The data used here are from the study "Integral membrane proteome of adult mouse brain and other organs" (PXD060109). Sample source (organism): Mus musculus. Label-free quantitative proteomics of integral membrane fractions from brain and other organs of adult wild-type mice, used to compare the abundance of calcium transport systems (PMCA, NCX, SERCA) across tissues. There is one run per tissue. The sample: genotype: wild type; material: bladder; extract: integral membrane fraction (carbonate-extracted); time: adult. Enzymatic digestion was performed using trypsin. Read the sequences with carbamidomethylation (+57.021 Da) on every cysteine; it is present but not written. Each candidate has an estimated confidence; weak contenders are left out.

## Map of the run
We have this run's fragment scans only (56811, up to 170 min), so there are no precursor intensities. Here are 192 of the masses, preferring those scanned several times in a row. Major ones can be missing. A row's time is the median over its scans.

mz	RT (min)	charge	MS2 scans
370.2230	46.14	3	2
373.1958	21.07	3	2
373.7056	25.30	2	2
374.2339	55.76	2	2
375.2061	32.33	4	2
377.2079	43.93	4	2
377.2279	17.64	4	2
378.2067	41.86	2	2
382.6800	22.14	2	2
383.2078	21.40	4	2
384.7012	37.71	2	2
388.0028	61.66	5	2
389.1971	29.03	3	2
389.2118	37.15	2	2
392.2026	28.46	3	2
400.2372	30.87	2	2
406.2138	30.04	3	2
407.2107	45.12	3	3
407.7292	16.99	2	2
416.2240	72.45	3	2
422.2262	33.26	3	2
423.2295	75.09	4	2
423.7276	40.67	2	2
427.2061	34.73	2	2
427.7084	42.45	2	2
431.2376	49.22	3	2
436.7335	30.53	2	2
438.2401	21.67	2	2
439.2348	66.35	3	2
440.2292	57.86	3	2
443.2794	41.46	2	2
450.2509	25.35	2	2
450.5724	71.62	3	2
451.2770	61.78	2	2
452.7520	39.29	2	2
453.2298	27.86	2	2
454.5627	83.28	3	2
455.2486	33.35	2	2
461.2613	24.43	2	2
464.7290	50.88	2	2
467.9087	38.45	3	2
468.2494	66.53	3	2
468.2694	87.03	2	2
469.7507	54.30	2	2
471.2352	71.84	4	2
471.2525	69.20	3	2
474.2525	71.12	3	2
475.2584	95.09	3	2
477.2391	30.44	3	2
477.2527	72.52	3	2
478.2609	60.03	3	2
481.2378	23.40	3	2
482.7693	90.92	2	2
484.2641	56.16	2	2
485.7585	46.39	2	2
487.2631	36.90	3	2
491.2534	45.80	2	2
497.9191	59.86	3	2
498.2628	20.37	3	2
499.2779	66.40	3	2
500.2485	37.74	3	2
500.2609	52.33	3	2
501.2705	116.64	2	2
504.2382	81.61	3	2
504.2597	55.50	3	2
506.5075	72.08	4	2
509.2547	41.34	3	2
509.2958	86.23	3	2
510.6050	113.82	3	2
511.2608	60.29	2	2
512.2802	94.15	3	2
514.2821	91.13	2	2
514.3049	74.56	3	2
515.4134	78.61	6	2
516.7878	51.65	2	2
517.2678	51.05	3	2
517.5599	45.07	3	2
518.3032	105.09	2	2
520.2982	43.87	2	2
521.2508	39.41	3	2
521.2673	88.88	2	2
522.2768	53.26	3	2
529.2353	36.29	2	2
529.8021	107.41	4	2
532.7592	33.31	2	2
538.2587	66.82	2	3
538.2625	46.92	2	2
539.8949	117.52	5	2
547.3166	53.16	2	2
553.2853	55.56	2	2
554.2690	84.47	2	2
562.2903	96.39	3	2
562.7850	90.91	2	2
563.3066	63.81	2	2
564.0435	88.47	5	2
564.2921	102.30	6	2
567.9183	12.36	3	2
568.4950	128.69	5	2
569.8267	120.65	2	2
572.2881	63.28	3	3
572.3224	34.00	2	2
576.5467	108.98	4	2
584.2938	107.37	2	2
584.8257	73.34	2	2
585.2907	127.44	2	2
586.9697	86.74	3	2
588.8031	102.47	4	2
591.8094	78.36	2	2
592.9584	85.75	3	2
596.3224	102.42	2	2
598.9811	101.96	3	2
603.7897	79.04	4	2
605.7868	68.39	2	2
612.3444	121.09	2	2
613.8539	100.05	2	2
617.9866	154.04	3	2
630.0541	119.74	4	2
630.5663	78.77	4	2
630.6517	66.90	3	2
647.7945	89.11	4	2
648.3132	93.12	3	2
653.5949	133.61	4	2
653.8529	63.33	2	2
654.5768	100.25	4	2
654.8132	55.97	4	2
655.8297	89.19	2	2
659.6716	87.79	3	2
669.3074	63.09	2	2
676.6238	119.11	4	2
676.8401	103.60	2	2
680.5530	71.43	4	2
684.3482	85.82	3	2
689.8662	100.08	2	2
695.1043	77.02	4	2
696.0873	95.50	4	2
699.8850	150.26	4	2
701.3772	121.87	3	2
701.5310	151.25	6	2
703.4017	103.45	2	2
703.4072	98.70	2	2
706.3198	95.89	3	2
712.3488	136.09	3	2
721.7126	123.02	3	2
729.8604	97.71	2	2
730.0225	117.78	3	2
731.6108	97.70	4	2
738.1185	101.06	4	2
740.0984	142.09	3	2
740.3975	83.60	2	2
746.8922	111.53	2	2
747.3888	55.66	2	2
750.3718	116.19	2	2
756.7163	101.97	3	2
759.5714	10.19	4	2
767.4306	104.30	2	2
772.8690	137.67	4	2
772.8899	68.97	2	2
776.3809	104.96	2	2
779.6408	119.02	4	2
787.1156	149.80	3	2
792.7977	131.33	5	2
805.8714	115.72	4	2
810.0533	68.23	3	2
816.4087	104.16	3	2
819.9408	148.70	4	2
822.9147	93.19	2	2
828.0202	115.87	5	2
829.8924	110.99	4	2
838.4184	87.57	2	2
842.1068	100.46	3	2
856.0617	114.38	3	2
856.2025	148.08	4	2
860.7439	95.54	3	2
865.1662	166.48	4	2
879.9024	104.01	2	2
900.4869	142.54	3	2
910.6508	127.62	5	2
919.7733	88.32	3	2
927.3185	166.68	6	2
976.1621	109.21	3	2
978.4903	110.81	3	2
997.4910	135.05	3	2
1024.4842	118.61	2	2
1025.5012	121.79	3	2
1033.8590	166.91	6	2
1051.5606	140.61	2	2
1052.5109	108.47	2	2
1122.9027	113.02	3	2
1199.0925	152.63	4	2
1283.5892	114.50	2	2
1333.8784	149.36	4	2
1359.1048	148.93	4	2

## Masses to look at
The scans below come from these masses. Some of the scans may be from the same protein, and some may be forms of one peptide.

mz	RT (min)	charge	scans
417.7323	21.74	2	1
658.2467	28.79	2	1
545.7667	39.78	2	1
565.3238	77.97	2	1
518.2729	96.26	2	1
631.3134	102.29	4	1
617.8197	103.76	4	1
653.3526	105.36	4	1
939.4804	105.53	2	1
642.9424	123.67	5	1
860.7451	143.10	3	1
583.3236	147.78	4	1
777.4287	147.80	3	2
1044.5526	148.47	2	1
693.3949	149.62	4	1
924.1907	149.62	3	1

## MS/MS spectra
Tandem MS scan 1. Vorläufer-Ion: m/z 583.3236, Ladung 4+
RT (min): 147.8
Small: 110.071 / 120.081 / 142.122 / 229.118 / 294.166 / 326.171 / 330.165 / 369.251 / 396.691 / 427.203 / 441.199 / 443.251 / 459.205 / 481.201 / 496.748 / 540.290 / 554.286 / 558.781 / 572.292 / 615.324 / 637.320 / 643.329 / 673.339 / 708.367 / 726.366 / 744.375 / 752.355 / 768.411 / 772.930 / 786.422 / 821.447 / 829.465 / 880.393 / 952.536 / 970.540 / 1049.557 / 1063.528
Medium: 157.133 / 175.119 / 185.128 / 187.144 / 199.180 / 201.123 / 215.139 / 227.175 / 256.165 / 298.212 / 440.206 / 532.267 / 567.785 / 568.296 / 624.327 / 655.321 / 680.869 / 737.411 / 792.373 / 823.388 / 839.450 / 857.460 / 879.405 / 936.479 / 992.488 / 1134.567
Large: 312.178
Peak assignments: 110.071 = imm. H, 157.133 = int(LA-28), 175.119 = y(1), 185.128 = int(LA), 187.144 = a(2), 199.180 = int(LL-28), 201.123 = int(LS), 215.139 = b(2), 227.175 = int(LL), 229.118 = int(DL), 256.165 = int(IAA), 294.166 = y(2)-18, 298.212 = int(LAL), 312.178 = y(2), 330.165 = b(3), 369.251 = int(LIAA), 396.691 = y(6)(2+), 427.203 = y(3), 440.206 = y(7)(2+), 443.251 = b(4), 459.205 = int(TDLE), 481.201 = int(HDLD), 496.748 = y(8)(2+), 532.267 = y(9)(2+), 540.290 = y(4), 554.286 = b(5)-18, 558.781 = y(10)-18(2+), 567.785 = y(10)(2+), 572.292 = b(5), 615.324 = y(11)-18(2+), 624.327 = y(11)(2+), 655.321 = y(5), 673.339 = b(6), 680.869 = y(12)(2+), 737.411 = y(13)(2+), 768.411 = b(7)-18, 772.930 = y(14)(2+), 786.422 = b(7), 792.373 = y(6), 829.465 = y(15)(2+), 839.450 = b(8)-18, 857.460 = b(8), 879.405 = y(7), 952.536 = b(18)(2+), 970.540 = b(9), 992.488 = y(8), 1049.557 = y(19)-18(2+), 1063.528 = y(9), 1134.567 = y(10)
First choice: LTDLETLALLIAALSHDLDHR [high, 99%]
Protein: cGMP-specific 3',5'-cyclic phosphodiesterase (Pde5a, Q8CG03)

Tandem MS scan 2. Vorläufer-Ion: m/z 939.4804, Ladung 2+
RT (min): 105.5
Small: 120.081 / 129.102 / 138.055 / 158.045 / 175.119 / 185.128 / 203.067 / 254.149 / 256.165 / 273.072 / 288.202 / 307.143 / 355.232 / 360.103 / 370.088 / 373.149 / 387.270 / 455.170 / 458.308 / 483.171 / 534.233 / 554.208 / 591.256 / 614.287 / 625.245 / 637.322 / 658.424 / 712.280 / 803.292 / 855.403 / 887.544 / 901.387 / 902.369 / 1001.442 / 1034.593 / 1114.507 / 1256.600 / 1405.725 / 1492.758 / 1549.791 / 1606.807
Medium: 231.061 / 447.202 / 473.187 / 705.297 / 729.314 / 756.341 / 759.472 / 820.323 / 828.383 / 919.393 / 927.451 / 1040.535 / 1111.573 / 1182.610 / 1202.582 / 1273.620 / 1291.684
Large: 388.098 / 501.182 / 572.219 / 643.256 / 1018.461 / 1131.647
Peak assignments: 120.081 = imm. F, 175.119 = y(1), 254.149 = b(3)-18, 288.202 = y(2), 387.270 = y(3), 458.308 = y(4), 658.424 = y(6), 759.472 = y(7), 1034.593 = y(9), 1131.647 = y(10), 1291.684 = y(11), 1405.725 = y(12), 1492.758 = y(13), 1549.791 = y(14), 1606.807 = y(15)
First choice: GTLGGSNCPFQTTVAVLR [fairly high, 90%]
Protein: Heme oxygenase 2 (Hmox2, O70252)

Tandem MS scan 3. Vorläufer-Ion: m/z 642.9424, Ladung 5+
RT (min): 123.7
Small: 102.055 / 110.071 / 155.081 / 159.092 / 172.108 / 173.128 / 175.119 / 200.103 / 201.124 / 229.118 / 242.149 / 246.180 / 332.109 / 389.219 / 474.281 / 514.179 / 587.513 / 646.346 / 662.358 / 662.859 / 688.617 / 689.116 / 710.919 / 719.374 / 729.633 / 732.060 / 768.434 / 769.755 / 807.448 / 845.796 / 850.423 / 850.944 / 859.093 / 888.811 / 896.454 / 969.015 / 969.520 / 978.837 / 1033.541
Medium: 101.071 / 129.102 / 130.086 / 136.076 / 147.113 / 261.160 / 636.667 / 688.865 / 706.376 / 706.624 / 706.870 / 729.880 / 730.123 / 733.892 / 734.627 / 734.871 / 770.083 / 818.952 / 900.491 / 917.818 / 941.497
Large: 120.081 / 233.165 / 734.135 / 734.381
Peak assignments: 101.071 = imm. Q, 102.055 = imm. E, 110.071 = imm. H, 120.081 = imm. F, 129.102 = y(1)-18, 130.086 = y(1)-17, 136.076 = imm. Y, 147.113 = y(1), 172.108 = int(QA-28), 200.103 = int(QA), 201.124 = int(DL-28), 229.118 = int(DL), 233.165 = a(2), 242.149 = int(LQ), 246.180 = y(2), 261.160 = b(2), 332.109 = int(SED), 389.219 = b(3), 474.281 = y(12)(3+), 646.346 = y(16)(3+), 710.919 = y(12)(2+), 732.060 = y(18)(3+), 768.434 = y(13)(2+), 769.755 = y(19)(3+), 770.083 = y(19)(3+)+i, 807.448 = y(20)(3+), 818.952 = y(14)(2+), 845.796 = y(21)(3+), 888.811 = y(22)(3+), 900.491 = y(15)(2+), 917.818 = y(23)(3+), 941.497 = y(24)(3+), 969.015 = y(16)(2+), 969.520 = y(16)(2+)+i, 1033.541 = y(17)(2+)
First choice: FLQASEDLLKEHYTDLKDRPFFTGLVK [high, 99%]
Protein: Nucleoside diphosphate kinase A (Nme1, P15532)

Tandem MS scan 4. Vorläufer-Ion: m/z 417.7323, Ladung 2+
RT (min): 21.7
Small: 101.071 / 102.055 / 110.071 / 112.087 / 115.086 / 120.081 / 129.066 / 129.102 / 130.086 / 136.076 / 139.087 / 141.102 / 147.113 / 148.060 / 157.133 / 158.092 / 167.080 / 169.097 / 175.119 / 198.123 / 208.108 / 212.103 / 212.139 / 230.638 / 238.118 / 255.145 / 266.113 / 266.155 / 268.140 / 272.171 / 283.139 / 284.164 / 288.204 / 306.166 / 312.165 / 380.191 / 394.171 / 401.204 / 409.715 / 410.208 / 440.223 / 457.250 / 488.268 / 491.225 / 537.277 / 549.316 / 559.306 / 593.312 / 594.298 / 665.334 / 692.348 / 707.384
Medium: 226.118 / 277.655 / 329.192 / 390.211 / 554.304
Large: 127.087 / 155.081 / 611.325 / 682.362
Peak assignments: no assignments
First choice: no reliable match

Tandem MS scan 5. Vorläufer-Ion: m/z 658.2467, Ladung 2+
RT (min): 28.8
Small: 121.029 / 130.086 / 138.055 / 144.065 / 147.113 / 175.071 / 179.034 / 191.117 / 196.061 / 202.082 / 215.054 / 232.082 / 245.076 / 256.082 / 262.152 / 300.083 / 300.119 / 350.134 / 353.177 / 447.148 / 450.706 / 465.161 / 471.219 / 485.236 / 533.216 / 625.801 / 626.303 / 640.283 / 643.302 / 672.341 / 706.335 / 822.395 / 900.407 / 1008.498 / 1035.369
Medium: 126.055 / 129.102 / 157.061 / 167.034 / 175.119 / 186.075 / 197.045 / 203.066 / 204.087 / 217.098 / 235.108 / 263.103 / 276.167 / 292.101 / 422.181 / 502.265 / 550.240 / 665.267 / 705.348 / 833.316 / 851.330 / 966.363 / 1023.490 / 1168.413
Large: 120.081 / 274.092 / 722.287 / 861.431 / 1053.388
Peak assignments: 120.081 = imm. F, 175.071 = int(DS-28), 175.119 = y(1), 203.066 = int(DS), 235.108 = a(2), 245.076 = int(DE), 262.152 = y(2), 263.103 = b(2), 350.134 = b(3), 422.181 = y(3), 447.148 = b(4)-18, 465.161 = b(4), 533.216 = y(4)-17, 550.240 = y(4), 665.267 = y(5), 722.287 = y(6), 833.316 = y(7)-18, 851.330 = y(7), 966.363 = y(8), 1035.369 = y(9)-18, 1053.388 = y(9), 1168.413 = y(10)
First choice: FDSDEGDQCSR [high, 99%]
Protein: cGMP-specific 3',5'-cyclic phosphodiesterase (Pde5a, Q8CG03)

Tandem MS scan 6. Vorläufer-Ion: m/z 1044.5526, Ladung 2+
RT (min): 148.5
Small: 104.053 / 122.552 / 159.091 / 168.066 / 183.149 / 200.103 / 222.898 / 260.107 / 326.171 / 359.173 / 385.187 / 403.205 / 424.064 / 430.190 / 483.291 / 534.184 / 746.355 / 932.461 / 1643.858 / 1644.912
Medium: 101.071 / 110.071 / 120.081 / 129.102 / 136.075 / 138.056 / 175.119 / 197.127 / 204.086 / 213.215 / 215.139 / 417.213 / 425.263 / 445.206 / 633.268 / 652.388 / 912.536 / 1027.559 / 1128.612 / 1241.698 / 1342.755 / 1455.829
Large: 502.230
Peak assignments: 101.071 = imm. Q, 104.053 = imm. M, 110.071 = imm. H, 120.081 = imm. F, 175.119 = y(1), 197.127 = int(LT-18), 215.139 = int(LT), 417.213 = a(4), 425.263 = y(3), 445.206 = b(4), 502.230 = b(5), 633.268 = b(6), 652.388 = y(5), 746.355 = b(7), 912.536 = y(7), 1027.559 = y(8), 1128.612 = y(9), 1241.698 = y(10), 1342.755 = y(11), 1455.829 = y(12)
First choice: [Gln->pyro-Glu]-QSFVGMLTITDFINILHR [high, 99%]
Protein: 5'-AMP-activated protein kinase subunit gamma-1 (Prkag1, O54950) (or a close relative)

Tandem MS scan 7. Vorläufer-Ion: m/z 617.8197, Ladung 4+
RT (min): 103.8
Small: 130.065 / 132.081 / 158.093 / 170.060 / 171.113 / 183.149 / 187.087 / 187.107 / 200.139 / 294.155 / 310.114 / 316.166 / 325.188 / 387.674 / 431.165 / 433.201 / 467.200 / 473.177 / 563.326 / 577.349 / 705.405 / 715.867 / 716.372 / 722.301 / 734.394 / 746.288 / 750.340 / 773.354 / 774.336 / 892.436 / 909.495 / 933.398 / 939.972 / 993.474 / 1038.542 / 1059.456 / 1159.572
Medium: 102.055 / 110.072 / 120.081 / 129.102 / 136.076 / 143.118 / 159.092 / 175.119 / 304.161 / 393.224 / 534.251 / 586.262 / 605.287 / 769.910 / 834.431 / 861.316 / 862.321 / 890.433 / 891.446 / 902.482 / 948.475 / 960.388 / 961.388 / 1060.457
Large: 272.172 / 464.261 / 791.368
Peak assignments: 102.055 = imm. E, 110.072 = imm. H, 120.081 = imm. F, 136.076 = imm. Y, 143.118 = a(2), 158.093 = y(1)-17, 171.113 = b(2), 175.119 = y(1), 272.172 = y(2), 294.155 = int(VGH), 325.188 = int(PLN), 393.224 = int(VGHV), 464.261 = b(5), 563.326 = b(6), 705.405 = b(8), 715.867 = y(12)(2+), 716.372 = y(12)(2+)+i, 750.340 = y(6), 909.495 = b(10), 993.474 = y(8), 1038.542 = b(11)
First choice: GIVGHVAAFGEPLNIKDAYEDPR [fairly high, 90%]
Protein: cGMP-specific 3',5'-cyclic phosphodiesterase (Pde5a, Q8CG03)
Probably mixed in: GDHYLCDVVWATEER, charge 3, m/z 617.28; its peaks: 304.161 = y(2), 310.114 = b(3), 433.201 = y(3), 473.177 = b(4), 534.251 = y(4), 586.262 = b(5), 605.287 = y(5), 746.288 = b(6), 791.368 = y(6), 861.316 = b(7), 890.433 = y(7), 960.388 = b(8), 1059.456 = b(9)

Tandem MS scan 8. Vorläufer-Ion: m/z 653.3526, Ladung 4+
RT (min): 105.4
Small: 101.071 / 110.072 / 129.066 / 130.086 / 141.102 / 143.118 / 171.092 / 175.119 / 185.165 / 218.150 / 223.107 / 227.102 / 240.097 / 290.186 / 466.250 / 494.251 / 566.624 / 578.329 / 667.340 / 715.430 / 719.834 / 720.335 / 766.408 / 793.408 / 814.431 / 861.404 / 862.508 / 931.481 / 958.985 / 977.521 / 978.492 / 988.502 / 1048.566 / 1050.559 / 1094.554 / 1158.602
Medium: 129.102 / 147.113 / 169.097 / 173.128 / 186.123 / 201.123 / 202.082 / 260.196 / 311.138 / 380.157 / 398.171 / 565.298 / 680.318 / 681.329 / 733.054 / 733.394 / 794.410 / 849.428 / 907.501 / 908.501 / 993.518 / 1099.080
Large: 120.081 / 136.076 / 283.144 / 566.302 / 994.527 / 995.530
Peak assignments: 110.072 = imm. H, 129.102 = y(1)-18, 130.086 = y(1)-17, 136.076 = imm. Y, 147.113 = y(1), 173.128 = a(2), 201.123 = b(2), 466.250 = y(8)(2+), 565.298 = b(6)-17, 733.054 = y(19)(3+), 733.394 = y(19)(3+)+i, 931.481 = y(8), 1050.559 = y(18)(2+), 1094.554 = y(9), 1099.080 = y(19)(2+)
First choice: ISNVPAISNKLEHLYLNNNSIEK [medium, 80%]; anything else [very low, 20%]
Protein: Prolargin (Prelp, Q9JK53), if the peptide is right

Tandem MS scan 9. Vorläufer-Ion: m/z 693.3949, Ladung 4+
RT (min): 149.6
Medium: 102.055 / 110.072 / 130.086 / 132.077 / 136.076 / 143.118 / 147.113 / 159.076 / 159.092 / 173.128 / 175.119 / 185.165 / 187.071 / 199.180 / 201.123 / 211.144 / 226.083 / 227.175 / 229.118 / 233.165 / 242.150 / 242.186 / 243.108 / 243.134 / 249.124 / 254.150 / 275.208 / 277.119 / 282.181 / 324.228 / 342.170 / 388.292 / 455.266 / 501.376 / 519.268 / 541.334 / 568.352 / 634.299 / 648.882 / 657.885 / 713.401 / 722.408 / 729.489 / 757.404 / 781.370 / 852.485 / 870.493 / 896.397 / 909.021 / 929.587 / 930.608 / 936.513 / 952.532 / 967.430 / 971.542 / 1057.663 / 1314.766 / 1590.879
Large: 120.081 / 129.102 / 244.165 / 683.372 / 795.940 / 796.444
Peak assignments: 102.055 = imm. E, 120.081 = imm. F, 129.102 = y(1)-18, 130.086 = y(1)-17, 147.113 = y(1), 159.076 = int(AS), 199.180 = int(LL-28), 226.083 = b(2)-17, 227.175 = int(LL), 229.118 = int(LD), 242.186 = int(LK), 243.108 = b(2), 243.134 = int(LE), 249.124 = int(FE-28), 275.208 = y(2), 277.119 = int(FE), 388.292 = y(3), 455.266 = b(4), 501.376 = y(4), 568.352 = b(5), 648.882 = y(11)-18(2+), 657.885 = y(11)(2+), 683.372 = b(6), 713.401 = y(12)-18(2+), 722.408 = y(12)(2+), 729.489 = y(6), 795.940 = y(13)(2+), 796.444 = b(7), 852.485 = y(14)(2+), 909.021 = y(15)(2+), 936.513 = b(9)-18, 952.532 = y(16)(2+), 1057.663 = y(9), 1314.766 = y(11), 1590.879 = y(13)
First choice: NQVLLDLASLIFEEQQSLEVILKK [high, 99%]
Protein: cGMP-specific 3',5'-cyclic phosphodiesterase (Pde5a, Q8CG03)
Probably mixed in: LSVLQPLILETLDALVDPK, charge 3, m/z 693.08; its peaks: 201.123 = b(2), 244.165 = y(2), 541.334 = b(5), 757.404 = y(7), 870.493 = y(8), 971.542 = y(9)

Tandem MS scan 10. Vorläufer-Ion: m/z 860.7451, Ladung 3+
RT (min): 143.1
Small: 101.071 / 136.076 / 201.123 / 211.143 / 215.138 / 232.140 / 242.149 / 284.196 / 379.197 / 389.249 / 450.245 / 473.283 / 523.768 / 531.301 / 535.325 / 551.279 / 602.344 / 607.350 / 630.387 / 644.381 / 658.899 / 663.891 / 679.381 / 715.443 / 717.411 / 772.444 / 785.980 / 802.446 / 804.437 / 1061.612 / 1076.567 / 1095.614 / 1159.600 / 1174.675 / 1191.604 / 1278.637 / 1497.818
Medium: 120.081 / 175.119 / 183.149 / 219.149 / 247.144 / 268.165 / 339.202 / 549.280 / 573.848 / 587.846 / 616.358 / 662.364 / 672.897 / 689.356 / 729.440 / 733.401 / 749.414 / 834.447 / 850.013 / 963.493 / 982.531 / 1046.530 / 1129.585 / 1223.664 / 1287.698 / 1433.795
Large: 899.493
Peak assignments: 120.081 = imm. F, 175.119 = y(1), 215.138 = b(2), 389.249 = y(3), 549.280 = y(4), 662.364 = y(5), 733.401 = y(6), 834.447 = y(7), 963.493 = y(8), 1076.567 = y(9), 1191.604 = y(10), 1278.637 = y(11)
First choice: ITDFSFSDFELSDLETALCTIR [high, 99%]
Protein: cGMP-specific 3',5'-cyclic phosphodiesterase (Pde5a, Q8CG03)
Probably mixed in: VFPPNLEKPTLAIIGLIQPLGAIM[Oxidation]PISELQGR, charge 4, m/z 861.24; its peaks: 232.140 = y(2), 247.144 = b(2), 473.283 = y(4), 689.356 = y(6), 899.493 = y(8), 1046.530 = y(9)

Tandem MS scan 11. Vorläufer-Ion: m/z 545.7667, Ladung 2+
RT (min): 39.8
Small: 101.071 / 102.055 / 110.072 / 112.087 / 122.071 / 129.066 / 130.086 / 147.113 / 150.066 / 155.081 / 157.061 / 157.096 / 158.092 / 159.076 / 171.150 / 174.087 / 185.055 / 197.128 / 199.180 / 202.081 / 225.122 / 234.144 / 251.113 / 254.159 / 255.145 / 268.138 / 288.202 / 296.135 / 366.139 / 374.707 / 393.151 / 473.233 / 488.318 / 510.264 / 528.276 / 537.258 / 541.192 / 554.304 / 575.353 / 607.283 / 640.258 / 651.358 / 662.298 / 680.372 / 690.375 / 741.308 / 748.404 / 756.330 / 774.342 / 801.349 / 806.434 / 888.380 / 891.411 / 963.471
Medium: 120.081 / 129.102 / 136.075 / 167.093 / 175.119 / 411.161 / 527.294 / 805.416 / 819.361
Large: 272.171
Peak assignments: no assignments
First choice: no confident match

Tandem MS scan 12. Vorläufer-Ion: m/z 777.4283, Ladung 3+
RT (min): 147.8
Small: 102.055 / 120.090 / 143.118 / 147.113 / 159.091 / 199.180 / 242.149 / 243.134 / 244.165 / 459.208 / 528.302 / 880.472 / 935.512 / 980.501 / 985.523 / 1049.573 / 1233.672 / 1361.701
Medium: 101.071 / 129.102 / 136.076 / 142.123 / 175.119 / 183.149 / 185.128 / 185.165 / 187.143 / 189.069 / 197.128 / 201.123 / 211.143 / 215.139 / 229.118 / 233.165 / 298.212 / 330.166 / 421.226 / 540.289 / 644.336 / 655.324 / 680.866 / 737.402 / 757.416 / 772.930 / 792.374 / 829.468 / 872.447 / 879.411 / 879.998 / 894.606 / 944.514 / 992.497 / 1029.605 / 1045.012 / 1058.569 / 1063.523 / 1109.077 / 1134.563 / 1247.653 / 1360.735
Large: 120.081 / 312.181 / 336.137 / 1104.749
Same neutral mass as scan 1, in a different charge state and at about the same time. Shared peaks include that scan's y(7), y(8), y(9), y(10), y(12)(2+), y(13)(2+), y(14)(2+) and y(15)(2+).
Peak assignments: 102.055 = imm. E, 175.119 = y(1), 185.128 = int(LA), 187.143 = a(2), 197.128 = b(2)-18, 201.123 = int(LS), 215.139 = b(2), 229.118 = int(DL), 243.134 = int(LE), 298.212 = int(LAL), 312.181 = y(2), 330.166 = b(3), 459.208 = int(TDLE), 540.289 = y(4), 655.324 = y(5), 680.866 = y(12)(2+), 737.402 = y(13)(2+), 772.930 = y(14)(2+), 792.374 = y(6), 829.468 = y(15)(2+), 879.411 = y(7), 879.998 = y(16)(2+), 935.512 = y(17)-18(2+), 944.514 = y(17)(2+), 992.497 = y(8), 1049.573 = y(19)-18(2+), 1058.569 = y(19)(2+), 1063.523 = y(9), 1109.077 = y(20)(2+), 1134.563 = y(10), 1247.653 = y(11), 1360.735 = y(12)
First choice: LTDLETLALLIAALSHDLDHR [high, 99%]
Protein: cGMP-specific 3',5'-cyclic phosphodiesterase (Pde5a, Q8CG03)

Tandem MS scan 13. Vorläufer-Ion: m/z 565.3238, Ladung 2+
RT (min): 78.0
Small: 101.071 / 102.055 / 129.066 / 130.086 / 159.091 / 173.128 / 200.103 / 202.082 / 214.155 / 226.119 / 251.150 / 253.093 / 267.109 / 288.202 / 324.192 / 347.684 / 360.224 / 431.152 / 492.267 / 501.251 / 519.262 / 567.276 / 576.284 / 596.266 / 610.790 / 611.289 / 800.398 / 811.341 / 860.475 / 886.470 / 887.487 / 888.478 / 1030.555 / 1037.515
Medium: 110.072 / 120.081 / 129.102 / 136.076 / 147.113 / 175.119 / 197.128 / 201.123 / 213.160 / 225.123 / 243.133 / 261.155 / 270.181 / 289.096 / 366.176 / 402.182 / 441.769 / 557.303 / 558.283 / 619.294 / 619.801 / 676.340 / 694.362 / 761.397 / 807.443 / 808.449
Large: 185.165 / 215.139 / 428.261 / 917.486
Peak assignments: 101.071 = imm. Q, 129.102 = y(1)-18, 130.086 = y(1)-17, 147.113 = y(1), 185.165 = a(2), 213.160 = b(2), 261.155 = y(2), 270.181 = b(3), 360.224 = y(3), 402.182 = int(CQL), 501.251 = int(VCQL), 761.397 = y(6), 917.486 = y(8)
First choice: VIGVCQLVNK [high, 99%]
Protein: cGMP-specific 3',5'-cyclic phosphodiesterase (Pde5a, Q8CG03)
Probably mixed in: ELVLSNNDLHEPGVR, charge 3, m/z 564.63; its peaks: 175.119 = y(1), 243.133 = b(2), 428.261 = y(4), 557.303 = y(5), 694.362 = y(6), 807.443 = y(7)

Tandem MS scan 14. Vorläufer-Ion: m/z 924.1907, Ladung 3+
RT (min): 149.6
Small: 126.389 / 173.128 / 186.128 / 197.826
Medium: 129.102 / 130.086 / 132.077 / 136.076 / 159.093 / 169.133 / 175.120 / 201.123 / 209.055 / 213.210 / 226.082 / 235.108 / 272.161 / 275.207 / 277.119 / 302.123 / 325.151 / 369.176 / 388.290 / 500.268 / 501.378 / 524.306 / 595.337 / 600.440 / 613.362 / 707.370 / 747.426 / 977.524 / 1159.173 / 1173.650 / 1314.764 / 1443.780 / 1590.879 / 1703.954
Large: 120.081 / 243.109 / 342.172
The same neutral mass as scan 9, at another charge and at about the same time. Shared peaks include scan 9's b(2), y(2), y(3), y(4), y(11) and y(13).
Peak assignments: 120.081 = imm. F, 129.102 = y(1)-18, 130.086 = y(1)-17, 173.128 = int(SL-28), 201.123 = int(SL), 226.082 = b(2)-17, 243.109 = b(2), 272.161 = int(LAS), 275.207 = y(2), 277.119 = int(FE), 325.151 = b(3)-17, 342.172 = b(3), 388.290 = y(3), 501.378 = y(4), 600.440 = y(5), 1314.764 = y(11), 1443.780 = y(12), 1590.879 = y(13), 1703.954 = y(14)
First choice: NQVLLDLASLIFEEQQSLEVILKK [fairly high, 90%]
Protein: cGMP-specific 3',5'-cyclic phosphodiesterase (Pde5a, Q8CG03)

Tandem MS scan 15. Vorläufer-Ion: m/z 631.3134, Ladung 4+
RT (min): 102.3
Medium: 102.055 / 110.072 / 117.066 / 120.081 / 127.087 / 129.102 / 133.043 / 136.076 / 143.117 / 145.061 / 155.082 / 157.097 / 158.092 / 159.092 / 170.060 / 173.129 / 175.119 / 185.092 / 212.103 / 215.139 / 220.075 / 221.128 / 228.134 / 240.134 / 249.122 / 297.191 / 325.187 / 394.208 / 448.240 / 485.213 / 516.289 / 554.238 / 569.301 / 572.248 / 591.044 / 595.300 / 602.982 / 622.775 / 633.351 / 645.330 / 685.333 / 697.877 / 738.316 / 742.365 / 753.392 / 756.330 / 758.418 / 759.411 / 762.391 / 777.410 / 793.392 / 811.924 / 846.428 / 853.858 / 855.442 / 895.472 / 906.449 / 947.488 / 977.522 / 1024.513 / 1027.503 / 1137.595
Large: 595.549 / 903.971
Peak assignments: 102.055 = imm. E, 110.072 = imm. H, 117.066 = a(2), 127.087 = int(PG-28), 133.043 = imm. C(cam), 145.061 = b(2), 155.082 = int(PG), 157.097 = int(SP-28), 158.092 = y(1)-17, 175.119 = y(1), 185.092 = int(SP), 212.103 = int(PGG), 228.134 = int(QV), 325.187 = int(PGGL), 448.240 = y(7)(2+), 516.289 = y(4), 569.301 = y(9)(2+), 572.248 = int(PGGLCS), 595.300 = y(21)(4+), 595.549 = y(21)(4+)+i, 602.982 = y(15)(3+), 633.351 = y(10)(2+), 645.330 = y(5), 685.333 = y(17)(3+), 697.877 = y(11)(2+), 753.392 = y(12)-18(2+), 758.418 = y(6), 762.391 = y(12)(2+), 793.392 = y(21)(3+), 811.924 = y(13)(2+), 846.428 = y(14)-18(2+), 855.442 = y(14)(2+), 895.472 = y(7), 903.971 = y(15)(2+), 947.488 = y(16)(2+), 1024.513 = y(8), 1027.503 = y(17)(2+), 1137.595 = y(9)
First choice: GSPGGLCSPSVEEKLEHLENQVR [high, 99%]
Protein: BRI3-binding protein (Bri3bp, Q8BXV2)

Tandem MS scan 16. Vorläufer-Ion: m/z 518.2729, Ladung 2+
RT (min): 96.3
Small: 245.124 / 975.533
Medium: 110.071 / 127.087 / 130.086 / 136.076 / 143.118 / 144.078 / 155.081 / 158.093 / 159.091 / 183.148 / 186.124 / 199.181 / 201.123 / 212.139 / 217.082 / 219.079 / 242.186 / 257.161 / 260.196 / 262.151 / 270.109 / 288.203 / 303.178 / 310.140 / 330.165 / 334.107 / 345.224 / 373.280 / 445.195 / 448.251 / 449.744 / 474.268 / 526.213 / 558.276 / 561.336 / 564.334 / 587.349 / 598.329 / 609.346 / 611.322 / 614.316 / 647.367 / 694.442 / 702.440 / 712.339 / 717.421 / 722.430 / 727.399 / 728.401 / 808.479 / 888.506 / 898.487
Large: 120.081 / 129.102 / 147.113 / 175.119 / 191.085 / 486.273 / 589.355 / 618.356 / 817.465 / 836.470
Peak assignments: 129.102 = y(1)-18, 130.086 = y(1)-17, 147.113 = y(1), 155.081 = b(2)-64, 191.085 = a(2), 219.079 = b(2), 242.186 = y(2)-18, 260.196 = y(2), 270.109 = b(3)-64, 330.165 = int(LSE), 334.107 = b(3), 373.280 = y(3), 445.195 = int(DLSE), 486.273 = p-64(2+), 589.355 = y(5), 702.440 = y(6), 817.465 = y(7), 888.506 = y(8)
First choice: M[Oxidation]ADLSELLK [high, 99%]
Protein: Heme oxygenase 2 (Hmox2, O70252)

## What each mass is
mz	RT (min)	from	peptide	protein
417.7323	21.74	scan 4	no label	-
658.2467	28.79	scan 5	FDSDEGDQCSR	Pde5a
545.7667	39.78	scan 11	no label	-
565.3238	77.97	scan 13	VIGVCQLVNK	Pde5a
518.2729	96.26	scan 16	M[Oxidation]ADLSELLK	Hmox2
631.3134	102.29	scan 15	GSPGGLCSPSVEEKLEHLENQVR	Bri3bp
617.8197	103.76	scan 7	GIVGHVAAFGEPLNIKDAYEDPR	Pde5a
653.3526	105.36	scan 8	ISNVPAISNKLEHLYLNNNSIEK (uncertain)	Prelp, if the peptide is right
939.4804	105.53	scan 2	GTLGGSNCPFQTTVAVLR	Hmox2
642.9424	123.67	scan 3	FLQASEDLLKEHYTDLKDRPFFTGLVK	Nme1
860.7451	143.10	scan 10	ITDFSFSDFELSDLETALCTIR	Pde5a
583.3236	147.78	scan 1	LTDLETLALLIAALSHDLDHR	Pde5a
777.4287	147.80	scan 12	LTDLETLALLIAALSHDLDHR	Pde5a
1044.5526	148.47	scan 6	[Gln->pyro-Glu]-QSFVGMLTITDFINILHR	Prkag1 (or a close relative)
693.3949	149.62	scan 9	NQVLLDLASLIFEEQQSLEVILKK	Pde5a
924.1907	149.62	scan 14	NQVLLDLASLIFEEQQSLEVILKK	Pde5a

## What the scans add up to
- Scans 1, 5, 7, 9, 10, 12, 13 and 14: 6 peptides of cGMP-specific 3',5'-cyclic phosphodiesterase (Pde5a, Q8CG03). These scans cover residues 131-141, 218-240, 320-343, 454-463, 546-567 and 628-648 of its 865 residues.
- Scans 2 and 16: 2 peptides of Heme oxygenase 2 (Hmox2, O70252). These scans cover residues 29-37 and 274-291 of its 315 residues.